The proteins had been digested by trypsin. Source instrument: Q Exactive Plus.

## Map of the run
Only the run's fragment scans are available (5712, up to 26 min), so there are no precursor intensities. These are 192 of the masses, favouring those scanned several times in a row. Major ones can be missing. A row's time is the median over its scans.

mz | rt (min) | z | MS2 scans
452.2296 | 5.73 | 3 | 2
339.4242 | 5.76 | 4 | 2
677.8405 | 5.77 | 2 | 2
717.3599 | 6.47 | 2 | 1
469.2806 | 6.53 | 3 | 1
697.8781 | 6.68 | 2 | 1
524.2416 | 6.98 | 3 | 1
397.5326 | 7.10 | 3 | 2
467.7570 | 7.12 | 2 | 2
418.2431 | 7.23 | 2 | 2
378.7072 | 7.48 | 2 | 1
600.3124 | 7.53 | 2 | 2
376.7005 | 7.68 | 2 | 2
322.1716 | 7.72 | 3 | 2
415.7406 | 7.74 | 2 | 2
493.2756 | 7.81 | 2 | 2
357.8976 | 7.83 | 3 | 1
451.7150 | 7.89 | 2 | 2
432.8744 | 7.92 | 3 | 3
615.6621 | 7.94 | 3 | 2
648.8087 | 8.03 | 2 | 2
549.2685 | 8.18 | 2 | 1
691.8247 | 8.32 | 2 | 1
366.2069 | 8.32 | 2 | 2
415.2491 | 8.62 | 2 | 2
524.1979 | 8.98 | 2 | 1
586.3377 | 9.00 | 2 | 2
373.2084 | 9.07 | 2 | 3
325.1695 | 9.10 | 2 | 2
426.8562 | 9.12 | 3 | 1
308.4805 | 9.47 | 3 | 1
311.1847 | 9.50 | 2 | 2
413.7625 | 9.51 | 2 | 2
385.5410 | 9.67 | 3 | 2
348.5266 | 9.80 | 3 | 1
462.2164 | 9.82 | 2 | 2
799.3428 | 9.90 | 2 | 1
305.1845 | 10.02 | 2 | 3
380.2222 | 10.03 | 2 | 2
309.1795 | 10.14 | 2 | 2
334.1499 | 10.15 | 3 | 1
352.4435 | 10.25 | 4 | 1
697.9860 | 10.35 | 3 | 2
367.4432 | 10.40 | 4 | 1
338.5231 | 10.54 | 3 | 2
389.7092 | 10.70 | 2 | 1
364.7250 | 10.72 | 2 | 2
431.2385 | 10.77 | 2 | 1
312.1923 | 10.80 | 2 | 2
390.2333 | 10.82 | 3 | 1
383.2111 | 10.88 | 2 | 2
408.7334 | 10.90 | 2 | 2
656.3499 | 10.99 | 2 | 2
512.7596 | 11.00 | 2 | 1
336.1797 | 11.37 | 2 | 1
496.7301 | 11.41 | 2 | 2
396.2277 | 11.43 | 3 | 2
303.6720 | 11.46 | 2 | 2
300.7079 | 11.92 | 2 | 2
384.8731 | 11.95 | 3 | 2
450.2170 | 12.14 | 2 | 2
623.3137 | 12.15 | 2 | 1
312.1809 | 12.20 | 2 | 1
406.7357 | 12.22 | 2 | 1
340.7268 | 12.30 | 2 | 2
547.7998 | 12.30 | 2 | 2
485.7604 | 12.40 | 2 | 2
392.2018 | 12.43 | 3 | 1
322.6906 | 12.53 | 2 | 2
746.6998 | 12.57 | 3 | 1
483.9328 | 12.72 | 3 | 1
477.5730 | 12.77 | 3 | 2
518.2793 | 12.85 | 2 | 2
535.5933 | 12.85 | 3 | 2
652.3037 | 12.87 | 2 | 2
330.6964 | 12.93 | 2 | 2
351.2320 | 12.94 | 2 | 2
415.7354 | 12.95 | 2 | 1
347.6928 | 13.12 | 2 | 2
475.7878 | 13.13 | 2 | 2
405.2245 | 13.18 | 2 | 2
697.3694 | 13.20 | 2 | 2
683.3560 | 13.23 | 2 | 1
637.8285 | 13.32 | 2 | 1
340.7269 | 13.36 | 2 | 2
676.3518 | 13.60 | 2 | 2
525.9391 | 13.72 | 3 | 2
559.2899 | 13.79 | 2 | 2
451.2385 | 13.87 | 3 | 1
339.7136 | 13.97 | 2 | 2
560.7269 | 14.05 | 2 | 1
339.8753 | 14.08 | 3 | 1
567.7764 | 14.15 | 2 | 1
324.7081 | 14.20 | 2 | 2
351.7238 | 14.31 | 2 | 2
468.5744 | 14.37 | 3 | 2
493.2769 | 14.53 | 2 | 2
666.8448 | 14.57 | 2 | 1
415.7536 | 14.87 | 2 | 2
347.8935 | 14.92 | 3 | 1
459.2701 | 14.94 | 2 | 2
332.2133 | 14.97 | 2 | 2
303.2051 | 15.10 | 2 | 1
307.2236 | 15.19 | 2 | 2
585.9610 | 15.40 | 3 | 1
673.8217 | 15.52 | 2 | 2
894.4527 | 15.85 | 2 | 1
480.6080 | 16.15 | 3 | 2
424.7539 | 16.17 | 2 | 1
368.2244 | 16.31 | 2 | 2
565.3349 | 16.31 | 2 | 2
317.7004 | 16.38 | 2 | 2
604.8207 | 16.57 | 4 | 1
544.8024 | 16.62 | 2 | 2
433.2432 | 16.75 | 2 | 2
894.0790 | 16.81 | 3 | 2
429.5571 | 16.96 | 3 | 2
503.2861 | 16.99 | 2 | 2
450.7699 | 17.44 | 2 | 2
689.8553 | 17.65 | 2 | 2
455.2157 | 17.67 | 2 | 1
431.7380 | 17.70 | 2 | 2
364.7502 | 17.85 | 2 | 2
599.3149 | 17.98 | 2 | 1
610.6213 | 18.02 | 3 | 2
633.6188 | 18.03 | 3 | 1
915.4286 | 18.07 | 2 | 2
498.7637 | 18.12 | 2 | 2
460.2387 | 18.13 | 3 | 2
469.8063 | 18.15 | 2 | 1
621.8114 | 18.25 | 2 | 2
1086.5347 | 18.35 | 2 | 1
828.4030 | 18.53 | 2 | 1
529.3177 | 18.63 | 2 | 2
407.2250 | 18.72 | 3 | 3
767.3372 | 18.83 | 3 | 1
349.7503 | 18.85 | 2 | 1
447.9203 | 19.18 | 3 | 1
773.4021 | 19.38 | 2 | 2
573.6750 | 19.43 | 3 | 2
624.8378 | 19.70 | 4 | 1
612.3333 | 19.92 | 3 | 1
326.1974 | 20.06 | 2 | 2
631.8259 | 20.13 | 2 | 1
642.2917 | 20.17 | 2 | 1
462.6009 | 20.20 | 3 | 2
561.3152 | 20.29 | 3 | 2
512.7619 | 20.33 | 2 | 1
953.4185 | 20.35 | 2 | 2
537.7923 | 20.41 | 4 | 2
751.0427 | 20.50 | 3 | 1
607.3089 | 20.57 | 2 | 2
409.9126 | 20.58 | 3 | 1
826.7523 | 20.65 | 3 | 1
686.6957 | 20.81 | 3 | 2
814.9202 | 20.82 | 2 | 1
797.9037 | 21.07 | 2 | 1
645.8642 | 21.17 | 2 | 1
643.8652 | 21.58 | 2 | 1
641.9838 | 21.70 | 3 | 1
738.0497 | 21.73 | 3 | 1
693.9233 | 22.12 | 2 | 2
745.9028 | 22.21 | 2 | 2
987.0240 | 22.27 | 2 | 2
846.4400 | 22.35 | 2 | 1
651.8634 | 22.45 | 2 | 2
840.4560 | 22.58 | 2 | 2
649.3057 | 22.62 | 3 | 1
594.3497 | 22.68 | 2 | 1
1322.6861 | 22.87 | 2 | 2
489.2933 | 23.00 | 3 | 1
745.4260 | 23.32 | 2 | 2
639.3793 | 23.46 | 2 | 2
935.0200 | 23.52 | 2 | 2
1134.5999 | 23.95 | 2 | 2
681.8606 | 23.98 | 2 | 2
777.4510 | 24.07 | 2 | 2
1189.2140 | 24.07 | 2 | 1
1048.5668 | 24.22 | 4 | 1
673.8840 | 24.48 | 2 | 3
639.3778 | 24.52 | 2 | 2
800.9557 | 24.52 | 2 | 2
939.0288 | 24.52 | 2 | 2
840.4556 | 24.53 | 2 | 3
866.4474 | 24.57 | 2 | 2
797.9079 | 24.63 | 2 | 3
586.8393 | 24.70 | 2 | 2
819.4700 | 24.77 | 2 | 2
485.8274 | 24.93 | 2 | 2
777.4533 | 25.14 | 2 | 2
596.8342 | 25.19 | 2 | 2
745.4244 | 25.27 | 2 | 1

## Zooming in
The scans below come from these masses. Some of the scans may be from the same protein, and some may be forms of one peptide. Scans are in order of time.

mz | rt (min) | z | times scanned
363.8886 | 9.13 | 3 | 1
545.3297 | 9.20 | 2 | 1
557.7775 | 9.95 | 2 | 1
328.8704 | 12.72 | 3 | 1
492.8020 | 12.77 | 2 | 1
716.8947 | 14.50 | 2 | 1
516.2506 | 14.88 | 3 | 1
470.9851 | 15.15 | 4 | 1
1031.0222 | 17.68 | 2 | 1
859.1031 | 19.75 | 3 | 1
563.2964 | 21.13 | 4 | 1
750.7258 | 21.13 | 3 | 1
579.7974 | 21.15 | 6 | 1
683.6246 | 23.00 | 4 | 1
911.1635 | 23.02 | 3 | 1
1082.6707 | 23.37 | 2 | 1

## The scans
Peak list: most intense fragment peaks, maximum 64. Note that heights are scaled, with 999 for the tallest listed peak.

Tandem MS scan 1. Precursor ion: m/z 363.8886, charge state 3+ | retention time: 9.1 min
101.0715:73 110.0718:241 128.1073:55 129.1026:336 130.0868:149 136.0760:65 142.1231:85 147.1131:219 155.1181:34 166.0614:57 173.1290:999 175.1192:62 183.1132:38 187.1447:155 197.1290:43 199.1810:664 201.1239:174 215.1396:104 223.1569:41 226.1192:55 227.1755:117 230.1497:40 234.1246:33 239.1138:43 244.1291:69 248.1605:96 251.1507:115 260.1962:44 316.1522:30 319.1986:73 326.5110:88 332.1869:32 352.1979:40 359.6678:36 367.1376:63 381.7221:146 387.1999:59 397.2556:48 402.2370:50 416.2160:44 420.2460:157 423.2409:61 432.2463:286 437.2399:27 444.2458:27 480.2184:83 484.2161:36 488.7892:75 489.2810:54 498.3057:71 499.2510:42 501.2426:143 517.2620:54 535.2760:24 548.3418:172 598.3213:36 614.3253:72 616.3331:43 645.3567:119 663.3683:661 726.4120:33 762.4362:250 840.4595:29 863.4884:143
Peptide: IITVDKTATK
Posterior probability: 0.99
Peak annotations: 173.1290 int TV-CO; 199.1810 a2; 663.3683 y6; 129.1026 y1-H2O; 432.2463 y8(2+); 762.4362 y7; 147.1131 y1; 201.1239 int TV; 548.3418 y5; 420.2460 y4; 187.1447 int IT-CO; 130.0868 y1-NH3; 381.7221 y7(2+); 863.4884 y8; 645.3567 y6-H2O; 227.1755 b2; 215.1396 int IT; 248.1605 y2; 488.7892 y9(2+); 319.1986 y3; 244.1291 int DK; 423.2409 y8-H2O(2+); 402.2370 y4-H2O; 416.2160 int DKTA; 197.1290 int IT-H2O; 230.1497 y2-H2O; 183.1132 int TV-H2O; 332.1869 y6(2+); 316.1522 int TVD; 444.2458 int TVDK

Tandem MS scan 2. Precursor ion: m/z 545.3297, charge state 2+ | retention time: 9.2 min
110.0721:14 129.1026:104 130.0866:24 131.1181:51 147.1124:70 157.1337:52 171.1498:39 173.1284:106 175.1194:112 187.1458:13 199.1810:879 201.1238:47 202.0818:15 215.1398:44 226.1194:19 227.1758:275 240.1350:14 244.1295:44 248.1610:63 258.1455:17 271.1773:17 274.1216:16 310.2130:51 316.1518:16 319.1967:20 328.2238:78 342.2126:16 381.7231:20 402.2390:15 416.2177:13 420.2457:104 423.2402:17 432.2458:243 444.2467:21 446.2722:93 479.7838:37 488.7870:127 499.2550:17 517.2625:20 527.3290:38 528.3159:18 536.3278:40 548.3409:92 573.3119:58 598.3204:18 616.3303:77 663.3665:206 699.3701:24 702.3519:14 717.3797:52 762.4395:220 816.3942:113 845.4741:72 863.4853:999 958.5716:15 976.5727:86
Same neutral mass as scan 1, in a different charge state and at about the same time. Shared peaks include that scan's y4, y5, y6, y7, y7(2+), y8, y8(2+) and y9(2+).
Peptide: IITVDKTATK
Posterior probability: 0.99
Peak annotations: 863.4853 y8; 199.1810 a2; 227.1758 b2; 432.2458 y8(2+); 762.4395 y7; 663.3665 y6; 488.7870 y9(2+); 173.1284 int TV-CO; 420.2457 y4; 129.1026 y1-H2O; 548.3409 y5; 976.5727 y9; 328.2238 b3; 845.4741 y8-H2O; 147.1124 y1; 248.1610 y2; 310.2130 b3-H2O; 201.1238 int TV; 215.1398 int IT; 244.1295 int DK; 536.3278 prec-H2O(2+); 479.7838 y9-H2O(2+); 130.0866 y1-NH3; 444.2467 int TVDK; 381.7231 y7(2+); 319.1967 y3; 423.2402 y8-H2O(2+); 316.1518 int TVD; 402.2390 y4-H2O; 187.1458 int IT-CO; 416.2177 int DKTA

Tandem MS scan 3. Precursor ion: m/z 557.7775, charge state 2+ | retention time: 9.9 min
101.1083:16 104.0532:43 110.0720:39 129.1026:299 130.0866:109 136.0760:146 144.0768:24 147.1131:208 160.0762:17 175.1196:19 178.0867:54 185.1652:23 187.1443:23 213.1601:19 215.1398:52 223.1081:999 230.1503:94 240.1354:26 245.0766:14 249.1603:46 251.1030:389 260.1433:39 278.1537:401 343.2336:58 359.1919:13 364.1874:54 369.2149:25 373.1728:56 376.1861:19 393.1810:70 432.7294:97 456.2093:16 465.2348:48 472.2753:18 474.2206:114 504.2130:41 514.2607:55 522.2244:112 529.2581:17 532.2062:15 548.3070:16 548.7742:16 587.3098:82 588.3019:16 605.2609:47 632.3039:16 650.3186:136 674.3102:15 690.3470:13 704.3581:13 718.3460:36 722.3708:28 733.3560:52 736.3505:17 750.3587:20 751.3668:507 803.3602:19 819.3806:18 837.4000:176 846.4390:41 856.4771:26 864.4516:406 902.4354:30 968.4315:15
Peptide: SYITKEDMK
Posterior probability: 0.99
Peak annotations: 223.1081 a2; 751.3668 y6; 864.4516 y7; 278.1537 y2; 251.1030 b2; 129.1026 y1-H2O; 147.1131 y1; 837.4000 b7; 136.0760 Imm-Y; 650.3186 y5; 474.2206 int TKED; 522.2244 y4; 130.0866 y1-NH3; 432.7294 y7(2+); 230.1503 int TK; 393.1810 y3; 343.2336 int ITK; 373.1728 int KED; 514.2607 y8(2+); 364.1874 b3; 733.3560 y6-H2O; 215.1398 int IT; 465.2348 b4; 104.0532 Imm-M; 504.2130 y4-H2O; 846.4390 y7-H2O; 260.1433 y2-H2O; 722.3708 b6; 187.1443 int IT-CO; 376.1861 y6(2+); 472.2753 int ITKE; 632.3039 y5-H2O; 548.7742 prec-H2O(2+); 101.1083 Imm-K; 245.0766 int ED; 359.1919 int TKE; 704.3581 b6-H2O

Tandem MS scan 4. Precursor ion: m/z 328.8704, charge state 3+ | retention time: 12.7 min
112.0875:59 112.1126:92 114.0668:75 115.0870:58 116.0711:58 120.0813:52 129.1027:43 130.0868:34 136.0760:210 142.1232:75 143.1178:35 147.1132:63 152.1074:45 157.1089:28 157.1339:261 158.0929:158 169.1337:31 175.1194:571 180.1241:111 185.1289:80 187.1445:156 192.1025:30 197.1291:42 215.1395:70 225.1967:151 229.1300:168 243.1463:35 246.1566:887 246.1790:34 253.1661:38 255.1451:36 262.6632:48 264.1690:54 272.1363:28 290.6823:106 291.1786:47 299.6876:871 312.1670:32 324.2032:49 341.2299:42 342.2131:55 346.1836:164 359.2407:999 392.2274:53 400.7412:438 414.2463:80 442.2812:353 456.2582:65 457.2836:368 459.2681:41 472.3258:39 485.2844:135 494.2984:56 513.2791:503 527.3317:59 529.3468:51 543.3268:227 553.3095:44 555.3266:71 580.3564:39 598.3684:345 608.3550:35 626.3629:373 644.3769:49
Peptide: AIRDGLLAR
Posterior probability: 0.99
Peak annotations: 359.2407 y3; 246.1566 y2; 175.1194 y1; 513.2791 b5; 400.7412 y7(2+); 626.3629 b6; 457.2836 y8(2+); 598.3684 a6; 157.1339 a2; 229.1300 y2-NH3; 158.0929 y1-NH3; 485.2844 a5; 180.1241 y3(2+); 185.1289 b2; 456.2582 b4; 112.0875 Imm-R-NH3; 342.2131 y3-NH3; 392.2274 y7-NH3(2+); 529.3468 y5; 644.3769 y6; 324.2032 b3-NH3; 341.2299 b3; 472.3258 y4; 608.3550 b6-H2O; 272.1363 int RD; 157.1089 y1-H2O

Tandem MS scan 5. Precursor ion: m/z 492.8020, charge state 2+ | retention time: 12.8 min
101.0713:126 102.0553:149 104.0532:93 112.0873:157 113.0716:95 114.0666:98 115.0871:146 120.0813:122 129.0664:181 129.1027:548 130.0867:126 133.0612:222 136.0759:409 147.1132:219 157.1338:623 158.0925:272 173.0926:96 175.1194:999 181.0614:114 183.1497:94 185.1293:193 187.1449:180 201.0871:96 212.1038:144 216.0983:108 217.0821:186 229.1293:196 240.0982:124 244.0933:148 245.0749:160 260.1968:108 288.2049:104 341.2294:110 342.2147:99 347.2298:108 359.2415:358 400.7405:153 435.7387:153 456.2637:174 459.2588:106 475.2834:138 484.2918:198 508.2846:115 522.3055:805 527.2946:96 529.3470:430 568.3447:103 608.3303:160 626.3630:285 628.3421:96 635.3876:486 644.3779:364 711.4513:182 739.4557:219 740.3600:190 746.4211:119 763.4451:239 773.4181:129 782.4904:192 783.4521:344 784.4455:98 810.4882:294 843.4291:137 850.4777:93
Same neutral mass as scan 4, at another charge and at about the same time. Recurring here: that scan's b3, b4, b6, y1, y3, y5, y6 and y7(2+).
Peptide: AIRDGLLAR
Posterior probability: 0.99
Peak annotations: 175.1194 y1; 157.1338 a2; 529.3470 y5; 644.3779 y6; 359.2415 y3; 783.4521 y7-NH3; 810.4882 b8; 626.3630 b6; 158.0925 y1-NH3; 739.4557 b7; 484.2918 prec-NH3(2+); 229.1293 y2-NH3; 185.1293 b2; 782.4904 a8; 711.4513 a7; 456.2637 b4; 112.0873 Imm-R-NH3; 400.7405 y7(2+); 341.2294 b3; 342.2147 y3-NH3

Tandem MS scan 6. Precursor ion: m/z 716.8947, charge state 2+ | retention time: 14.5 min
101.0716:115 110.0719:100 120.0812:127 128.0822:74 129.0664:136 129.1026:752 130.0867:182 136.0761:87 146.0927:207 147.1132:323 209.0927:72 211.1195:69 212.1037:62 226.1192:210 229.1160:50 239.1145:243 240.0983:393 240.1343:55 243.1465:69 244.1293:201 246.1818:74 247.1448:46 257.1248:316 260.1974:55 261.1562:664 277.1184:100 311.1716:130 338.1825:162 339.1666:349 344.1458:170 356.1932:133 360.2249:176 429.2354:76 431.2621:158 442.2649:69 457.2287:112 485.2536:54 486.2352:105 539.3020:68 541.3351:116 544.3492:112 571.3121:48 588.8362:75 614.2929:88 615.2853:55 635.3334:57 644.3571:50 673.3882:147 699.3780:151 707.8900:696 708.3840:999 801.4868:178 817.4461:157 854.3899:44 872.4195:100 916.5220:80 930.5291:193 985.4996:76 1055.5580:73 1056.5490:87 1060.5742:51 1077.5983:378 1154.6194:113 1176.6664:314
Peptide: QQVFEKELAVNK
Posterior probability: 0.99
Peak annotations: 708.3840 prec-NH3(2+); 129.1026 y1-H2O; 707.8900 prec-H2O(2+); 261.1562 y2; 240.0983 b2-NH3; 1077.5983 y9; 339.1666 b3-NH3; 147.1132 y1; 257.1248 b2; 1176.6664 y10; 239.1145 b2-H2O; 244.1293 y2-NH3; 930.5291 y8; 130.0867 y1-NH3; 801.4868 y7; 360.2249 y3; 338.1825 b3-H2O; 431.2621 y4; 673.3882 y6; 356.1932 b3; 120.0812 Imm-F; 101.0716 a1; 1154.6194 b10-H2O; 544.3492 y5; 486.2352 b4-NH3; 872.4195 b7-NH3; 277.1184 int FE; 614.2929 b5-H2O; 985.4996 b8-NH3; 588.8362 y10(2+); 1055.5580 b9-H2O; 243.1465 y2-H2O; 442.2649 int KELA; 539.3020 y9(2+); 635.3334 b11-NH3(2+); 485.2536 b4-H2O; 1060.5742 y9-NH3; 644.3571 y11-NH3(2+); 247.1448 int VF

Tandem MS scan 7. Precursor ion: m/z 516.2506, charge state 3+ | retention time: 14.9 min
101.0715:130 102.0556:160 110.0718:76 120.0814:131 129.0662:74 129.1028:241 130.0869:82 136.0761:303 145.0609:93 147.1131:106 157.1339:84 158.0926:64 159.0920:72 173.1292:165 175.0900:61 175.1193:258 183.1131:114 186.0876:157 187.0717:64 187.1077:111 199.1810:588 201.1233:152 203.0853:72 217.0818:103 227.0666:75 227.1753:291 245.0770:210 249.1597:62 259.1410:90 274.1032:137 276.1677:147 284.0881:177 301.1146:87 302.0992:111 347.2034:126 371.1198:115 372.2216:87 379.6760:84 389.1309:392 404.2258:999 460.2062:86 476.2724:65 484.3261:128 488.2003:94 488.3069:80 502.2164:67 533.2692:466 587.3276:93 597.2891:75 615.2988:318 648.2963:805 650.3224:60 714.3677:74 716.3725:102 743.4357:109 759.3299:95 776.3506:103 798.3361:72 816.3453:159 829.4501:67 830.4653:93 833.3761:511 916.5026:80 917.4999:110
Peptide: LLSGEDVGQDEGATR
Posterior probability: 0.99
Peak annotations: 404.2258 y4; 648.2963 y6; 199.1810 a2; 833.3761 y8; 533.2692 y5; 389.1309 int SGED; 615.2988 b6; 227.1753 b2; 175.1193 y1; 245.0770 int ED; 284.0881 int GED-H2O; 102.0556 Imm-E; 816.3453 y8-NH3; 186.0876 int GQ; 276.1677 y2; 274.1032 int SGE; 101.0715 Imm-Q; 347.2034 y3; 302.0992 int GED; 776.3506 y7; 217.0818 int ED-CO; 759.3299 y7-NH3; 145.0609 int SG; 259.1410 y2-NH3; 301.1146 int GQD; 379.6760 y7-H2O(2+); 227.0666 int ED-H2O; 597.2891 b6-H2O; 129.0662 int GA; 714.3677 b7; 187.0717 int GE; 158.0926 y1-NH3
Looks chimeric with: LSSPAVITDK/2 at m/z 515.79, with 147.1131 y1; 201.1233 b2; 476.2724 y4; 743.4357 y7; 830.4653 y8; 917.4999 y9

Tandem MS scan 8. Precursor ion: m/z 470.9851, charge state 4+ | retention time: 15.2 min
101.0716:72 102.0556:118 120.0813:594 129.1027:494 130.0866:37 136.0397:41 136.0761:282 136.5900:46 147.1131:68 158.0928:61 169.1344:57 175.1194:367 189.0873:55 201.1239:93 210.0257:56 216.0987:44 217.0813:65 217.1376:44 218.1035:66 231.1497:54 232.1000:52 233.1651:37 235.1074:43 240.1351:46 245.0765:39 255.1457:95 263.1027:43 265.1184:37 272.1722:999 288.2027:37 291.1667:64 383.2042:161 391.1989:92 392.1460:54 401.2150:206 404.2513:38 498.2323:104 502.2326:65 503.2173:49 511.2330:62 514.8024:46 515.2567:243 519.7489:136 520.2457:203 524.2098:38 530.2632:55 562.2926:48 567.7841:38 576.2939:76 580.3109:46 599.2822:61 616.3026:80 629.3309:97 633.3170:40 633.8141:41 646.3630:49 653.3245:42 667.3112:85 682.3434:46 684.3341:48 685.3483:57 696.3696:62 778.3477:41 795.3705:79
Peptide: KFDEFQKDLNTNEPR
Posterior probability: 0.99
Peak annotations: 272.1722 y2; 120.0813 Imm-F; 175.1194 y1; 515.2567 y4; 401.2150 y3; 520.2457 b4; 383.2042 y3-H2O; 519.7489 b8(2+); 102.0556 Imm-E; 498.2323 y4-NH3; 255.1457 y2-NH3; 391.1989 b3; 667.3112 b5; 616.3026 y5; 795.3705 b6; 576.2939 b9(2+); 101.0716 Imm-Q; 217.0813 int DE-CO; 502.2326 b4-H2O; 511.2330 b8-NH3(2+); 599.2822 y5-NH3; 158.0928 y1-NH3; 392.1460 int FDE; 503.2173 b4-NH3; 136.5900 y2(2+); 216.0987 int NT; 235.1074 int FD-CO; 263.1027 int FD; 633.8141 b10(2+) iso1; 778.3477 b6-NH3; 633.3170 b10(2+); 245.0765 int DE; 567.7841 b9-NH3(2+)

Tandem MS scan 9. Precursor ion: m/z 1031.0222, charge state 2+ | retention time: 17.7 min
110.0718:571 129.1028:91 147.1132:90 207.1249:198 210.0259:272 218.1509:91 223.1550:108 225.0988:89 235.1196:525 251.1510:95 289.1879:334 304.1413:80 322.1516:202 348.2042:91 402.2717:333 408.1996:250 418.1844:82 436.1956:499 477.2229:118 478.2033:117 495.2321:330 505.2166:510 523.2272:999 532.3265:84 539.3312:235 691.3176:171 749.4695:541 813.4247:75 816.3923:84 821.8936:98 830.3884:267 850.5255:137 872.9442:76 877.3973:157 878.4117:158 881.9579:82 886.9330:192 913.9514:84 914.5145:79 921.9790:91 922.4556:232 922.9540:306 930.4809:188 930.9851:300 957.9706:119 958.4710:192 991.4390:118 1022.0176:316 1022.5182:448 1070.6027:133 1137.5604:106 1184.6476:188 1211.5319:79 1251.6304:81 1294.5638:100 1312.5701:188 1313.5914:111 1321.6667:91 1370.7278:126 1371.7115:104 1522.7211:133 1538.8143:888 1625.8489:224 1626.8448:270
Peptide: GGSPHSPAWNGYTPLHIAAK
Posterior probability: 0.99
Peak annotations: 523.2272 b6; 1538.8143 y14; 110.0718 Imm-H; 749.4695 y7; 235.1196 int PH; 505.2166 b6-H2O; 436.1956 b5; 1022.5182 prec-NH3(2+); 289.1879 y3; 402.2717 y4; 495.2321 a6; 1022.0176 prec-H2O(2+); 922.9540 b18(2+) iso1; 930.9851 y17(2+) iso1; 1626.8448 y15 iso1; 830.3884 b16(2+); 408.1996 a5; 539.3312 y5; 922.4556 b18(2+); 1625.8489 y15; 322.1516 int SPH; 207.1249 int PH-CO; 958.4710 b19(2+) iso1; 886.9330 b17(2+); 1184.6476 y11; 1312.5701 b13; 930.4809 y17(2+); 691.3176 b8; 878.4117 b17-NH3(2+); 877.3973 b9; 1070.6027 y10; 1522.7211 b15; 1370.7278 y12; 957.9706 b19(2+); 991.4390 b10; 223.1550 int LH-CO; 1294.5638 b13-H2O; 251.1510 int LH; 218.1509 y2; 348.2042 int PLH; 129.1028 y1-H2O; 921.9790 y17-NH3(2+); 147.1132 y1; 225.0988 int HS; 532.3265 int PLHIA; 881.9579 y16(2+); 418.1844 b5-H2O; 304.1413 int SPH-H2O; 1211.5319 b12; 872.9442 y16-H2O(2+); 813.4247 y15(2+)

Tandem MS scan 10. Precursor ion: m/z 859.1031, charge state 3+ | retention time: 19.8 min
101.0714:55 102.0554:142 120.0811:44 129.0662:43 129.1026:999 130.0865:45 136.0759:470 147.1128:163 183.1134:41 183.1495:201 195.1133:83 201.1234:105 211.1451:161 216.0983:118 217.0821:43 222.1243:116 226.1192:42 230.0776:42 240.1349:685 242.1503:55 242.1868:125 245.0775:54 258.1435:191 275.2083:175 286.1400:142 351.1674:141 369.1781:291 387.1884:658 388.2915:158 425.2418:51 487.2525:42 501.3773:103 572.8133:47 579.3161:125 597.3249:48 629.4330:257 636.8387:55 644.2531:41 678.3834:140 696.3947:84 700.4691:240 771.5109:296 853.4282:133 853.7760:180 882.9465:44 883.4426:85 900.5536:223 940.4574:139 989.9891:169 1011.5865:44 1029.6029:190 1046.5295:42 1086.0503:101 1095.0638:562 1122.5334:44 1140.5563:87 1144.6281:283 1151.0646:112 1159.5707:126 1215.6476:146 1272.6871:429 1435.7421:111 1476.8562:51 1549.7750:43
Peptide: EKEPIVDNTNYGADEEAAGALLKK
Posterior probability: 0.99
Peak annotations: 129.1026 y1-H2O; 240.1349 b2-H2O; 387.1884 b3; 1095.0638 y21(2+); 136.0759 Imm-Y; 1272.6871 y13; 771.5109 y8; 369.1781 b3-H2O; 1144.6281 y11; 629.4330 y6; 700.4691 y7; 900.5536 y9; 183.1495 int PI-CO; 258.1435 b2; 1029.6029 y10; 275.2083 y2; 989.9891 y19(2+); 147.1128 y1; 211.1451 int PI; 388.2915 y3; 1215.6476 y12; 102.0554 a1; 678.3834 b6-H2O; 940.4574 y18(2+); 853.4282 prec-NH3(3+); 1159.5707 y22(2+); 579.3161 b5-H2O; 242.1868 int LK; 216.0983 int NT; 1151.0646 b22(2+); 1435.7421 y14; 501.3773 y4; 1086.0503 y21-H2O(2+); 1140.5563 b10; 883.4426 y17(2+) iso1; 696.3947 b6; 242.1503 int GAL; 636.8387 y13(2+); 101.0714 int GA-CO; 245.0775 int DE; 425.2418 int PIVD; 597.3249 b5; 572.8133 y11(2+); 130.0865 y1-NH3; 1011.5865 y10-H2O; 882.9465 y17(2+); 1122.5334 b10-H2O; 217.0821 int DE-CO; 129.0662 int GA; 1549.7750 y15; 1046.5295 y20(2+); 230.0776 int DN

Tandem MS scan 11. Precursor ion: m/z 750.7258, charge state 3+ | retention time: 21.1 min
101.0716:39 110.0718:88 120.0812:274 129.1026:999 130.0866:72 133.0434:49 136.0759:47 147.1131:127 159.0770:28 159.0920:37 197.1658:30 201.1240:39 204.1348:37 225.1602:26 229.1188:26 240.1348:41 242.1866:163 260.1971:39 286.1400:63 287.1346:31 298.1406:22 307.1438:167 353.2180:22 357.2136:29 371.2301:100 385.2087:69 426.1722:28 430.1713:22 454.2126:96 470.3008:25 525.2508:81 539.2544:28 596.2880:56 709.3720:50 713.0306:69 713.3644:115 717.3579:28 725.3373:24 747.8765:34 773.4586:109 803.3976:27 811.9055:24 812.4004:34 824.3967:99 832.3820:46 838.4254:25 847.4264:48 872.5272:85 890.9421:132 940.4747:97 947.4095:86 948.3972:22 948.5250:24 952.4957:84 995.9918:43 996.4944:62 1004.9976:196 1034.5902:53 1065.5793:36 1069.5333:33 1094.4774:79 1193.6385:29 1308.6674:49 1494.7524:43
Peptide: IKEVSAQWDQLKDLAAFC[Carbamidomethyl]K
Posterior probability: 0.99
Peak annotations: 129.1026 y1-H2O; 120.0812 Imm-F; 1004.9976 y17(2+); 307.1438 y2; 242.1866 b2; 890.9421 y15(2+); 147.1131 y1; 713.3644 y18(3+) iso1; 371.2301 b3; 824.3967 y7; 940.4747 y16(2+); 454.2126 y3; 952.4957 y8; 525.2508 y4; 130.0866 y1-NH3; 713.0306 y18(3+); 996.4944 y17-H2O(2+) iso1; 596.2880 y5; 709.3720 y6; 133.0434 Imm-C(cam); 1308.6674 y11; 847.4264 y14(2+); 995.9918 y17-H2O(2+); 1494.7524 y12; 101.0716 Imm-Q; 201.1240 int EV-CO; 159.0920 Imm-W; 1065.5793 y9; 812.4004 y13(2+) iso1; 747.8765 y12(2+); 287.1346 int SAQ; 1193.6385 y10; 357.2136 int KEV; 159.0770 int SA; 803.3976 y13-NH3(2+); 229.1188 int EV; 225.1602 b2-NH3; 470.3008 b4; 838.4254 y14-H2O(2+); 811.9055 y13(2+); 430.1713 int QWD; 353.2180 b3-H2O

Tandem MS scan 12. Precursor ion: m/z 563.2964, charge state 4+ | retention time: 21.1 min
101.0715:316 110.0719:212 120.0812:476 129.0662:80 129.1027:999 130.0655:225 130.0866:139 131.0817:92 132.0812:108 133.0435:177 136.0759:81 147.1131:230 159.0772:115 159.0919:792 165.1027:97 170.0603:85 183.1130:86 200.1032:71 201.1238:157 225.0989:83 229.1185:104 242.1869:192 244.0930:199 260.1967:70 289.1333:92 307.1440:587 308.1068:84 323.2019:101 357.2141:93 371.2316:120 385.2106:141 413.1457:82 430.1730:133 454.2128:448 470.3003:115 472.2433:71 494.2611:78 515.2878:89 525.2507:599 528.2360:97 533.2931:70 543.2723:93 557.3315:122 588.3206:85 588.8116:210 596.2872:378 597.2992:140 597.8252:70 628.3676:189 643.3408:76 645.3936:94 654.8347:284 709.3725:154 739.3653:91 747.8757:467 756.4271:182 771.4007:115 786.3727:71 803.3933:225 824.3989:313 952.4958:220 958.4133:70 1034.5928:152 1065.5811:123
The same neutral mass as scan 11, in a different charge state and at about the same time. Recurring here: scan 11's y3, y4, y5, y6, y7, y8, y9 and y12(2+).
Peptide: IKEVSAQWDQLKDLAAFC[Carbamidomethyl]K
Posterior probability: 0.99
Peak annotations: 129.1027 y1-H2O; 159.0919 Imm-W; 525.2507 y4; 307.1440 y2; 120.0812 Imm-F; 747.8757 y12(2+); 454.2128 y3; 596.2872 y5; 101.0715 Imm-Q; 824.3989 y7; 654.8347 y11(2+); 147.1131 y1; 803.3933 y13-NH3(2+); 952.4958 y8; 588.8116 y10-NH3(2+); 244.0930 int DQ; 242.1869 b2; 628.3676 b6; 756.4271 b7; 133.0435 Imm-C(cam); 201.1238 int EV-CO; 709.3725 y6; 130.0866 y1-NH3; 430.1730 int QWD; 1065.5811 y9; 557.3315 b5; 371.2316 b3; 771.4007 b13(2+); 159.0772 int SA; 470.3003 b4; 229.1185 int EV; 357.2141 int KEV; 131.0817 int SA-CO; 289.1333 y2-H2O; 739.3653 y12-NH3(2+); 588.3206 y10-H2O(2+); 308.1068 int FC[Carbamidomethyl]; 200.1032 int AQ; 533.2931 y9(2+)

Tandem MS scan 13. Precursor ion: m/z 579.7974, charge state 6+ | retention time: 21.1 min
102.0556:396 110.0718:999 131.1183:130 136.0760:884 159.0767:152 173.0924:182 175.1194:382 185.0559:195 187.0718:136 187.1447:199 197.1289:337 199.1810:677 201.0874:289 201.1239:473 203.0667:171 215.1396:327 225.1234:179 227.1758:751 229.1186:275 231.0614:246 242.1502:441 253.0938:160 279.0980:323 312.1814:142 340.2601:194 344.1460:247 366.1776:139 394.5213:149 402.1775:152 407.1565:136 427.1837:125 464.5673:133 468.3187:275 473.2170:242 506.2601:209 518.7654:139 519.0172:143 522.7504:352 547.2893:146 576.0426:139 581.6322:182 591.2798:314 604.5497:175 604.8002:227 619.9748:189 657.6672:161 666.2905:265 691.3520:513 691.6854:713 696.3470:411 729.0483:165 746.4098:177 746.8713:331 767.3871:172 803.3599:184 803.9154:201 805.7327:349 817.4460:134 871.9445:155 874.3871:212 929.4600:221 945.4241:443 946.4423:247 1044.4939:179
Peptide: LLLQYDAEIDDITLDHLTPLHVAAHC[Carbamidomethyl]GHHR
Posterior probability: 0.99
Peak annotations: 110.0718 Imm-H; 136.0760 Imm-Y; 227.1758 b2; 691.6854 y18(3+) iso1; 199.1810 a2; 691.3520 y18(3+); 201.1239 int ID-CO; 945.4241 y8; 242.1502 int LQ; 696.3470 y12(2+); 102.0556 Imm-E; 175.1194 y1; 522.7504 y9(2+); 805.7327 y21(3+); 197.1289 int IT-H2O; 746.8713 y13(2+); 215.1396 int IT; 279.0980 int YD; 591.2798 y10(2+); 201.0874 int AE; 229.1186 int ID; 468.3187 b4; 666.2905 y5; 344.1460 int IDD; 231.0614 int DD; 473.2170 y8(2+); 929.4600 y16(2+); 874.3871 y7; 506.2601 y4; 187.1447 int IT-CO; 340.2601 b3; 619.9748 y16(3+); 581.6322 y15(3+); 173.0924 int AE-CO; 225.1234 y3(2+); 1044.4939 y9; 746.4098 b6; 767.3871 y20(3+); 203.0667 int DD-CO; 729.0483 y19(3+); 657.6672 y17(3+); 253.0938 int DH; 871.9445 y15(2+); 159.0767 int DA-CO; 402.1775 y6(2+); 394.5213 y10(3+); 312.1814 y2; 366.1776 int LDH; 187.0718 int DA; 407.1565 int QYD; 817.4460 b7; 464.5673 y12(3+)

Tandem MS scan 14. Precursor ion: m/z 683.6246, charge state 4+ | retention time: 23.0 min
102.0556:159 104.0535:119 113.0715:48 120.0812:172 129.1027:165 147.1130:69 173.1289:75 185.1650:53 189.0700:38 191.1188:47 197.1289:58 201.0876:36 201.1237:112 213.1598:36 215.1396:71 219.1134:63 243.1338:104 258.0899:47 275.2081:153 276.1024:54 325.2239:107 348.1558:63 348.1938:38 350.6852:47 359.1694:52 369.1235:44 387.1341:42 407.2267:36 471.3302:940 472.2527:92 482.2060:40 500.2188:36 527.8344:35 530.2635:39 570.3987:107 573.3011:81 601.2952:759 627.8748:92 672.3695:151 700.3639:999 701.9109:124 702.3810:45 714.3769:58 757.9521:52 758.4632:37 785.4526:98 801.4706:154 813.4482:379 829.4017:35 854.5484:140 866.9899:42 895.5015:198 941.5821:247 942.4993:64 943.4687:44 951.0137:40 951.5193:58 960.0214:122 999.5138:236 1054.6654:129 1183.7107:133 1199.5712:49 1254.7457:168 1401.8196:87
Peptide: SRDIEVLEGMSLFAELSGNLVPVKK
Posterior probability: 0.99
Peak annotations: 700.3639 b6; 471.3302 y4; 601.2952 b5; 813.4482 b7; 941.5821 y9; 999.5138 b9; 895.5015 y17(2+); 120.0812 Imm-F; 1254.7457 y12; 129.1027 y1-H2O; 102.0556 Imm-E; 801.4706 y15(2+); 275.2081 y2; 672.3695 a6; 854.5484 y8; 1183.7107 y11; 1054.6654 y10; 960.0214 y18(2+); 104.0535 Imm-M; 201.1237 int SL; 325.2239 int PVK; 570.3987 y5; 243.1338 int IE; 785.4526 a7; 472.2527 b4; 627.8748 y12(2+); 1401.8196 y13; 573.3011 a5; 173.1289 int SL-CO; 215.1396 int IE-CO; 147.1130 y1; 942.4993 b8; 348.1558 int FAE; 219.1134 int FA; 951.5193 y18-H2O(2+) iso1; 197.1289 int VP; 276.1024 int GMS; 185.1650 int VL-CO; 757.9521 y14(2+); 359.1694 b3; 1199.5712 b11-H2O; 350.6852 b6(2+); 191.1188 int FA-CO; 258.0899 int GMS-H2O; 866.9899 y16(2+); 951.0137 y18-H2O(2+); 348.1938 int SLF; 189.0700 int GM; 213.1598 int VL; 201.0876 int AE; 407.2267 b7(2+); 527.8344 y10(2+)

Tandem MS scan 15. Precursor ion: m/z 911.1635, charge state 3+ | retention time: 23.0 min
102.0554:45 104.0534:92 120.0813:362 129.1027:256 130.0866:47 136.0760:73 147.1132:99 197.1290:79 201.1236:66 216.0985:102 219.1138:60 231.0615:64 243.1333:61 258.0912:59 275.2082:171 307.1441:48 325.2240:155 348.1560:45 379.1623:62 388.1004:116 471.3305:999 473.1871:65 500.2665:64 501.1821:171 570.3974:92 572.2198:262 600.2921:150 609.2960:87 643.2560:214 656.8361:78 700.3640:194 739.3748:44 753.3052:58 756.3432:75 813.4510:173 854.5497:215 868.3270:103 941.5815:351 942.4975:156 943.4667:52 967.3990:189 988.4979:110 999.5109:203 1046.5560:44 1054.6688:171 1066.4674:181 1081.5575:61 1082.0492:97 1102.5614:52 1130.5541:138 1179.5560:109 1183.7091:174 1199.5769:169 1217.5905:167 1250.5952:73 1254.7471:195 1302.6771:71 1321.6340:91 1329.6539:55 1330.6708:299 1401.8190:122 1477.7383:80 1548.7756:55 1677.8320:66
The same neutral mass as scan 14, in a different charge state and at about the same time. Recurring here: that scan's y4, y5, y8, y9, y10, y11, y12 and y13.
Peptide: SRDIEVLEGMSLFAELSGNLVPVKK
Posterior probability: 0.99
Peak annotations: 471.3305 y4; 120.0813 Imm-F; 941.5815 y9; 1330.6708 b12; 129.1027 y1-H2O; 854.5497 y8; 999.5109 b9; 1254.7471 y12; 700.3640 b6; 1183.7091 y11; 813.4510 b7; 1054.6688 y10; 275.2082 y2; 1199.5769 b11-H2O; 1217.5905 b11; 942.4975 b8; 325.2240 int PVK; 600.2921 b11-H2O(2+); 1130.5541 b10; 1401.8190 y13; 147.1132 y1; 104.0534 Imm-M; 570.3974 y5; 609.2960 b11(2+); 1477.7383 b13; 197.1290 int VP; 656.8361 b12-H2O(2+); 1302.6771 a12; 201.1236 int SL; 1677.8320 b15; 500.2665 b9(2+); 1081.5575 b20(2+); 243.1333 int IE; 219.1138 int FA; 1548.7756 b14; 1102.5614 a10; 130.0866 y1-NH3; 102.0554 Imm-E; 348.1560 int FAE; 739.3748 b13(2+)

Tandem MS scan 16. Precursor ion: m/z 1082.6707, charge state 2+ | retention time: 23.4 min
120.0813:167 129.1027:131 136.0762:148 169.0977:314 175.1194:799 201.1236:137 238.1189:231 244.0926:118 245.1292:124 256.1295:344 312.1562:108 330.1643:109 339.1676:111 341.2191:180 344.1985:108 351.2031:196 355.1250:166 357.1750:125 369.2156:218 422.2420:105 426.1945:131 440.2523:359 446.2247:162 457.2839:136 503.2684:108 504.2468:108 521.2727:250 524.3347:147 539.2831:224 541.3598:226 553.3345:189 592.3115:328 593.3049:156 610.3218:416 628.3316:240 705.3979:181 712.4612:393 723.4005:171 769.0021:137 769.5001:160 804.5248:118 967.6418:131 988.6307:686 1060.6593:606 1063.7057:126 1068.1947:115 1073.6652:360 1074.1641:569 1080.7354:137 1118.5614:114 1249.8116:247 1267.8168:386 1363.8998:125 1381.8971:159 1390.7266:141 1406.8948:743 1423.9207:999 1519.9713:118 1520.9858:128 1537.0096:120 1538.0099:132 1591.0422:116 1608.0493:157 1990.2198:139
Peptide: STPASLALPFVLILTVPLRR
Posterior probability: 0.90
Peak annotations: 1423.9207 y12; 175.1194 y1; 1406.8948 y12-NH3; 988.6307 y18(2+); 1074.1641 prec-NH3(2+); 610.3218 b7-H2O; 712.4612 y12(2+); 1073.6652 prec-H2O(2+); 440.2523 int PASLA; 256.1295 int PAS; 169.0977 int PA; 628.3316 b7; 238.1189 int PAS-H2O; 541.3598 y4; 539.2831 b6-H2O; 369.2156 int PASL; 553.3345 int PASLAL; 723.4005 b8-H2O; 120.0813 Imm-F; 769.5001 y13(2+) iso1; 1608.0493 y14; 524.3347 y4-NH3; 1990.2198 b19; 201.1236 int SL; 1080.7354 y9; 769.0021 y13(2+); 457.2839 int LPFV; 1538.0099 y13 iso1; 967.6418 y8; 426.1945 b5-H2O; 1520.9858 y13-NH3 iso1; 1063.7057 y9-NH3; 357.1750 b4; 245.1292 int PF; 1537.0096 y13; 804.5248 y14(2+); 1519.9713 y13-NH3; 339.1676 b4-H2O; 344.1985 int PFV

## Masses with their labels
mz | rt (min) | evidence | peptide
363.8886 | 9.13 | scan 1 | IITVDKTATK
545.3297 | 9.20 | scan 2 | IITVDKTATK
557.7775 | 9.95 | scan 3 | SYITKEDMK
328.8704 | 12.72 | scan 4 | AIRDGLLAR
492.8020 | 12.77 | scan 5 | AIRDGLLAR
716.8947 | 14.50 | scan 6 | QQVFEKELAVNK
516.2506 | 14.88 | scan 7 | LLSGEDVGQDEGATR
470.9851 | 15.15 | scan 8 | KFDEFQKDLNTNEPR
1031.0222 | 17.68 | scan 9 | GGSPHSPAWNGYTPLHIAAK
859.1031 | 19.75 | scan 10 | EKEPIVDNTNYGADEEAAGALLKK
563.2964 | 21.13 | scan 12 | IKEVSAQWDQLKDLAAFC[Carbamidomethyl]K
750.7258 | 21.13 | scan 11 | IKEVSAQWDQLKDLAAFC[Carbamidomethyl]K
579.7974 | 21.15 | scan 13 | LLLQYDAEIDDITLDHLTPLHVAAHC[Carbamidomethyl]GHHR
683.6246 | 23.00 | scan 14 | SRDIEVLEGMSLFAELSGNLVPVKK
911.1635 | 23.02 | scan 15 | SRDIEVLEGMSLFAELSGNLVPVKK
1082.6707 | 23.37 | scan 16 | STPASLALPFVLILTVPLRR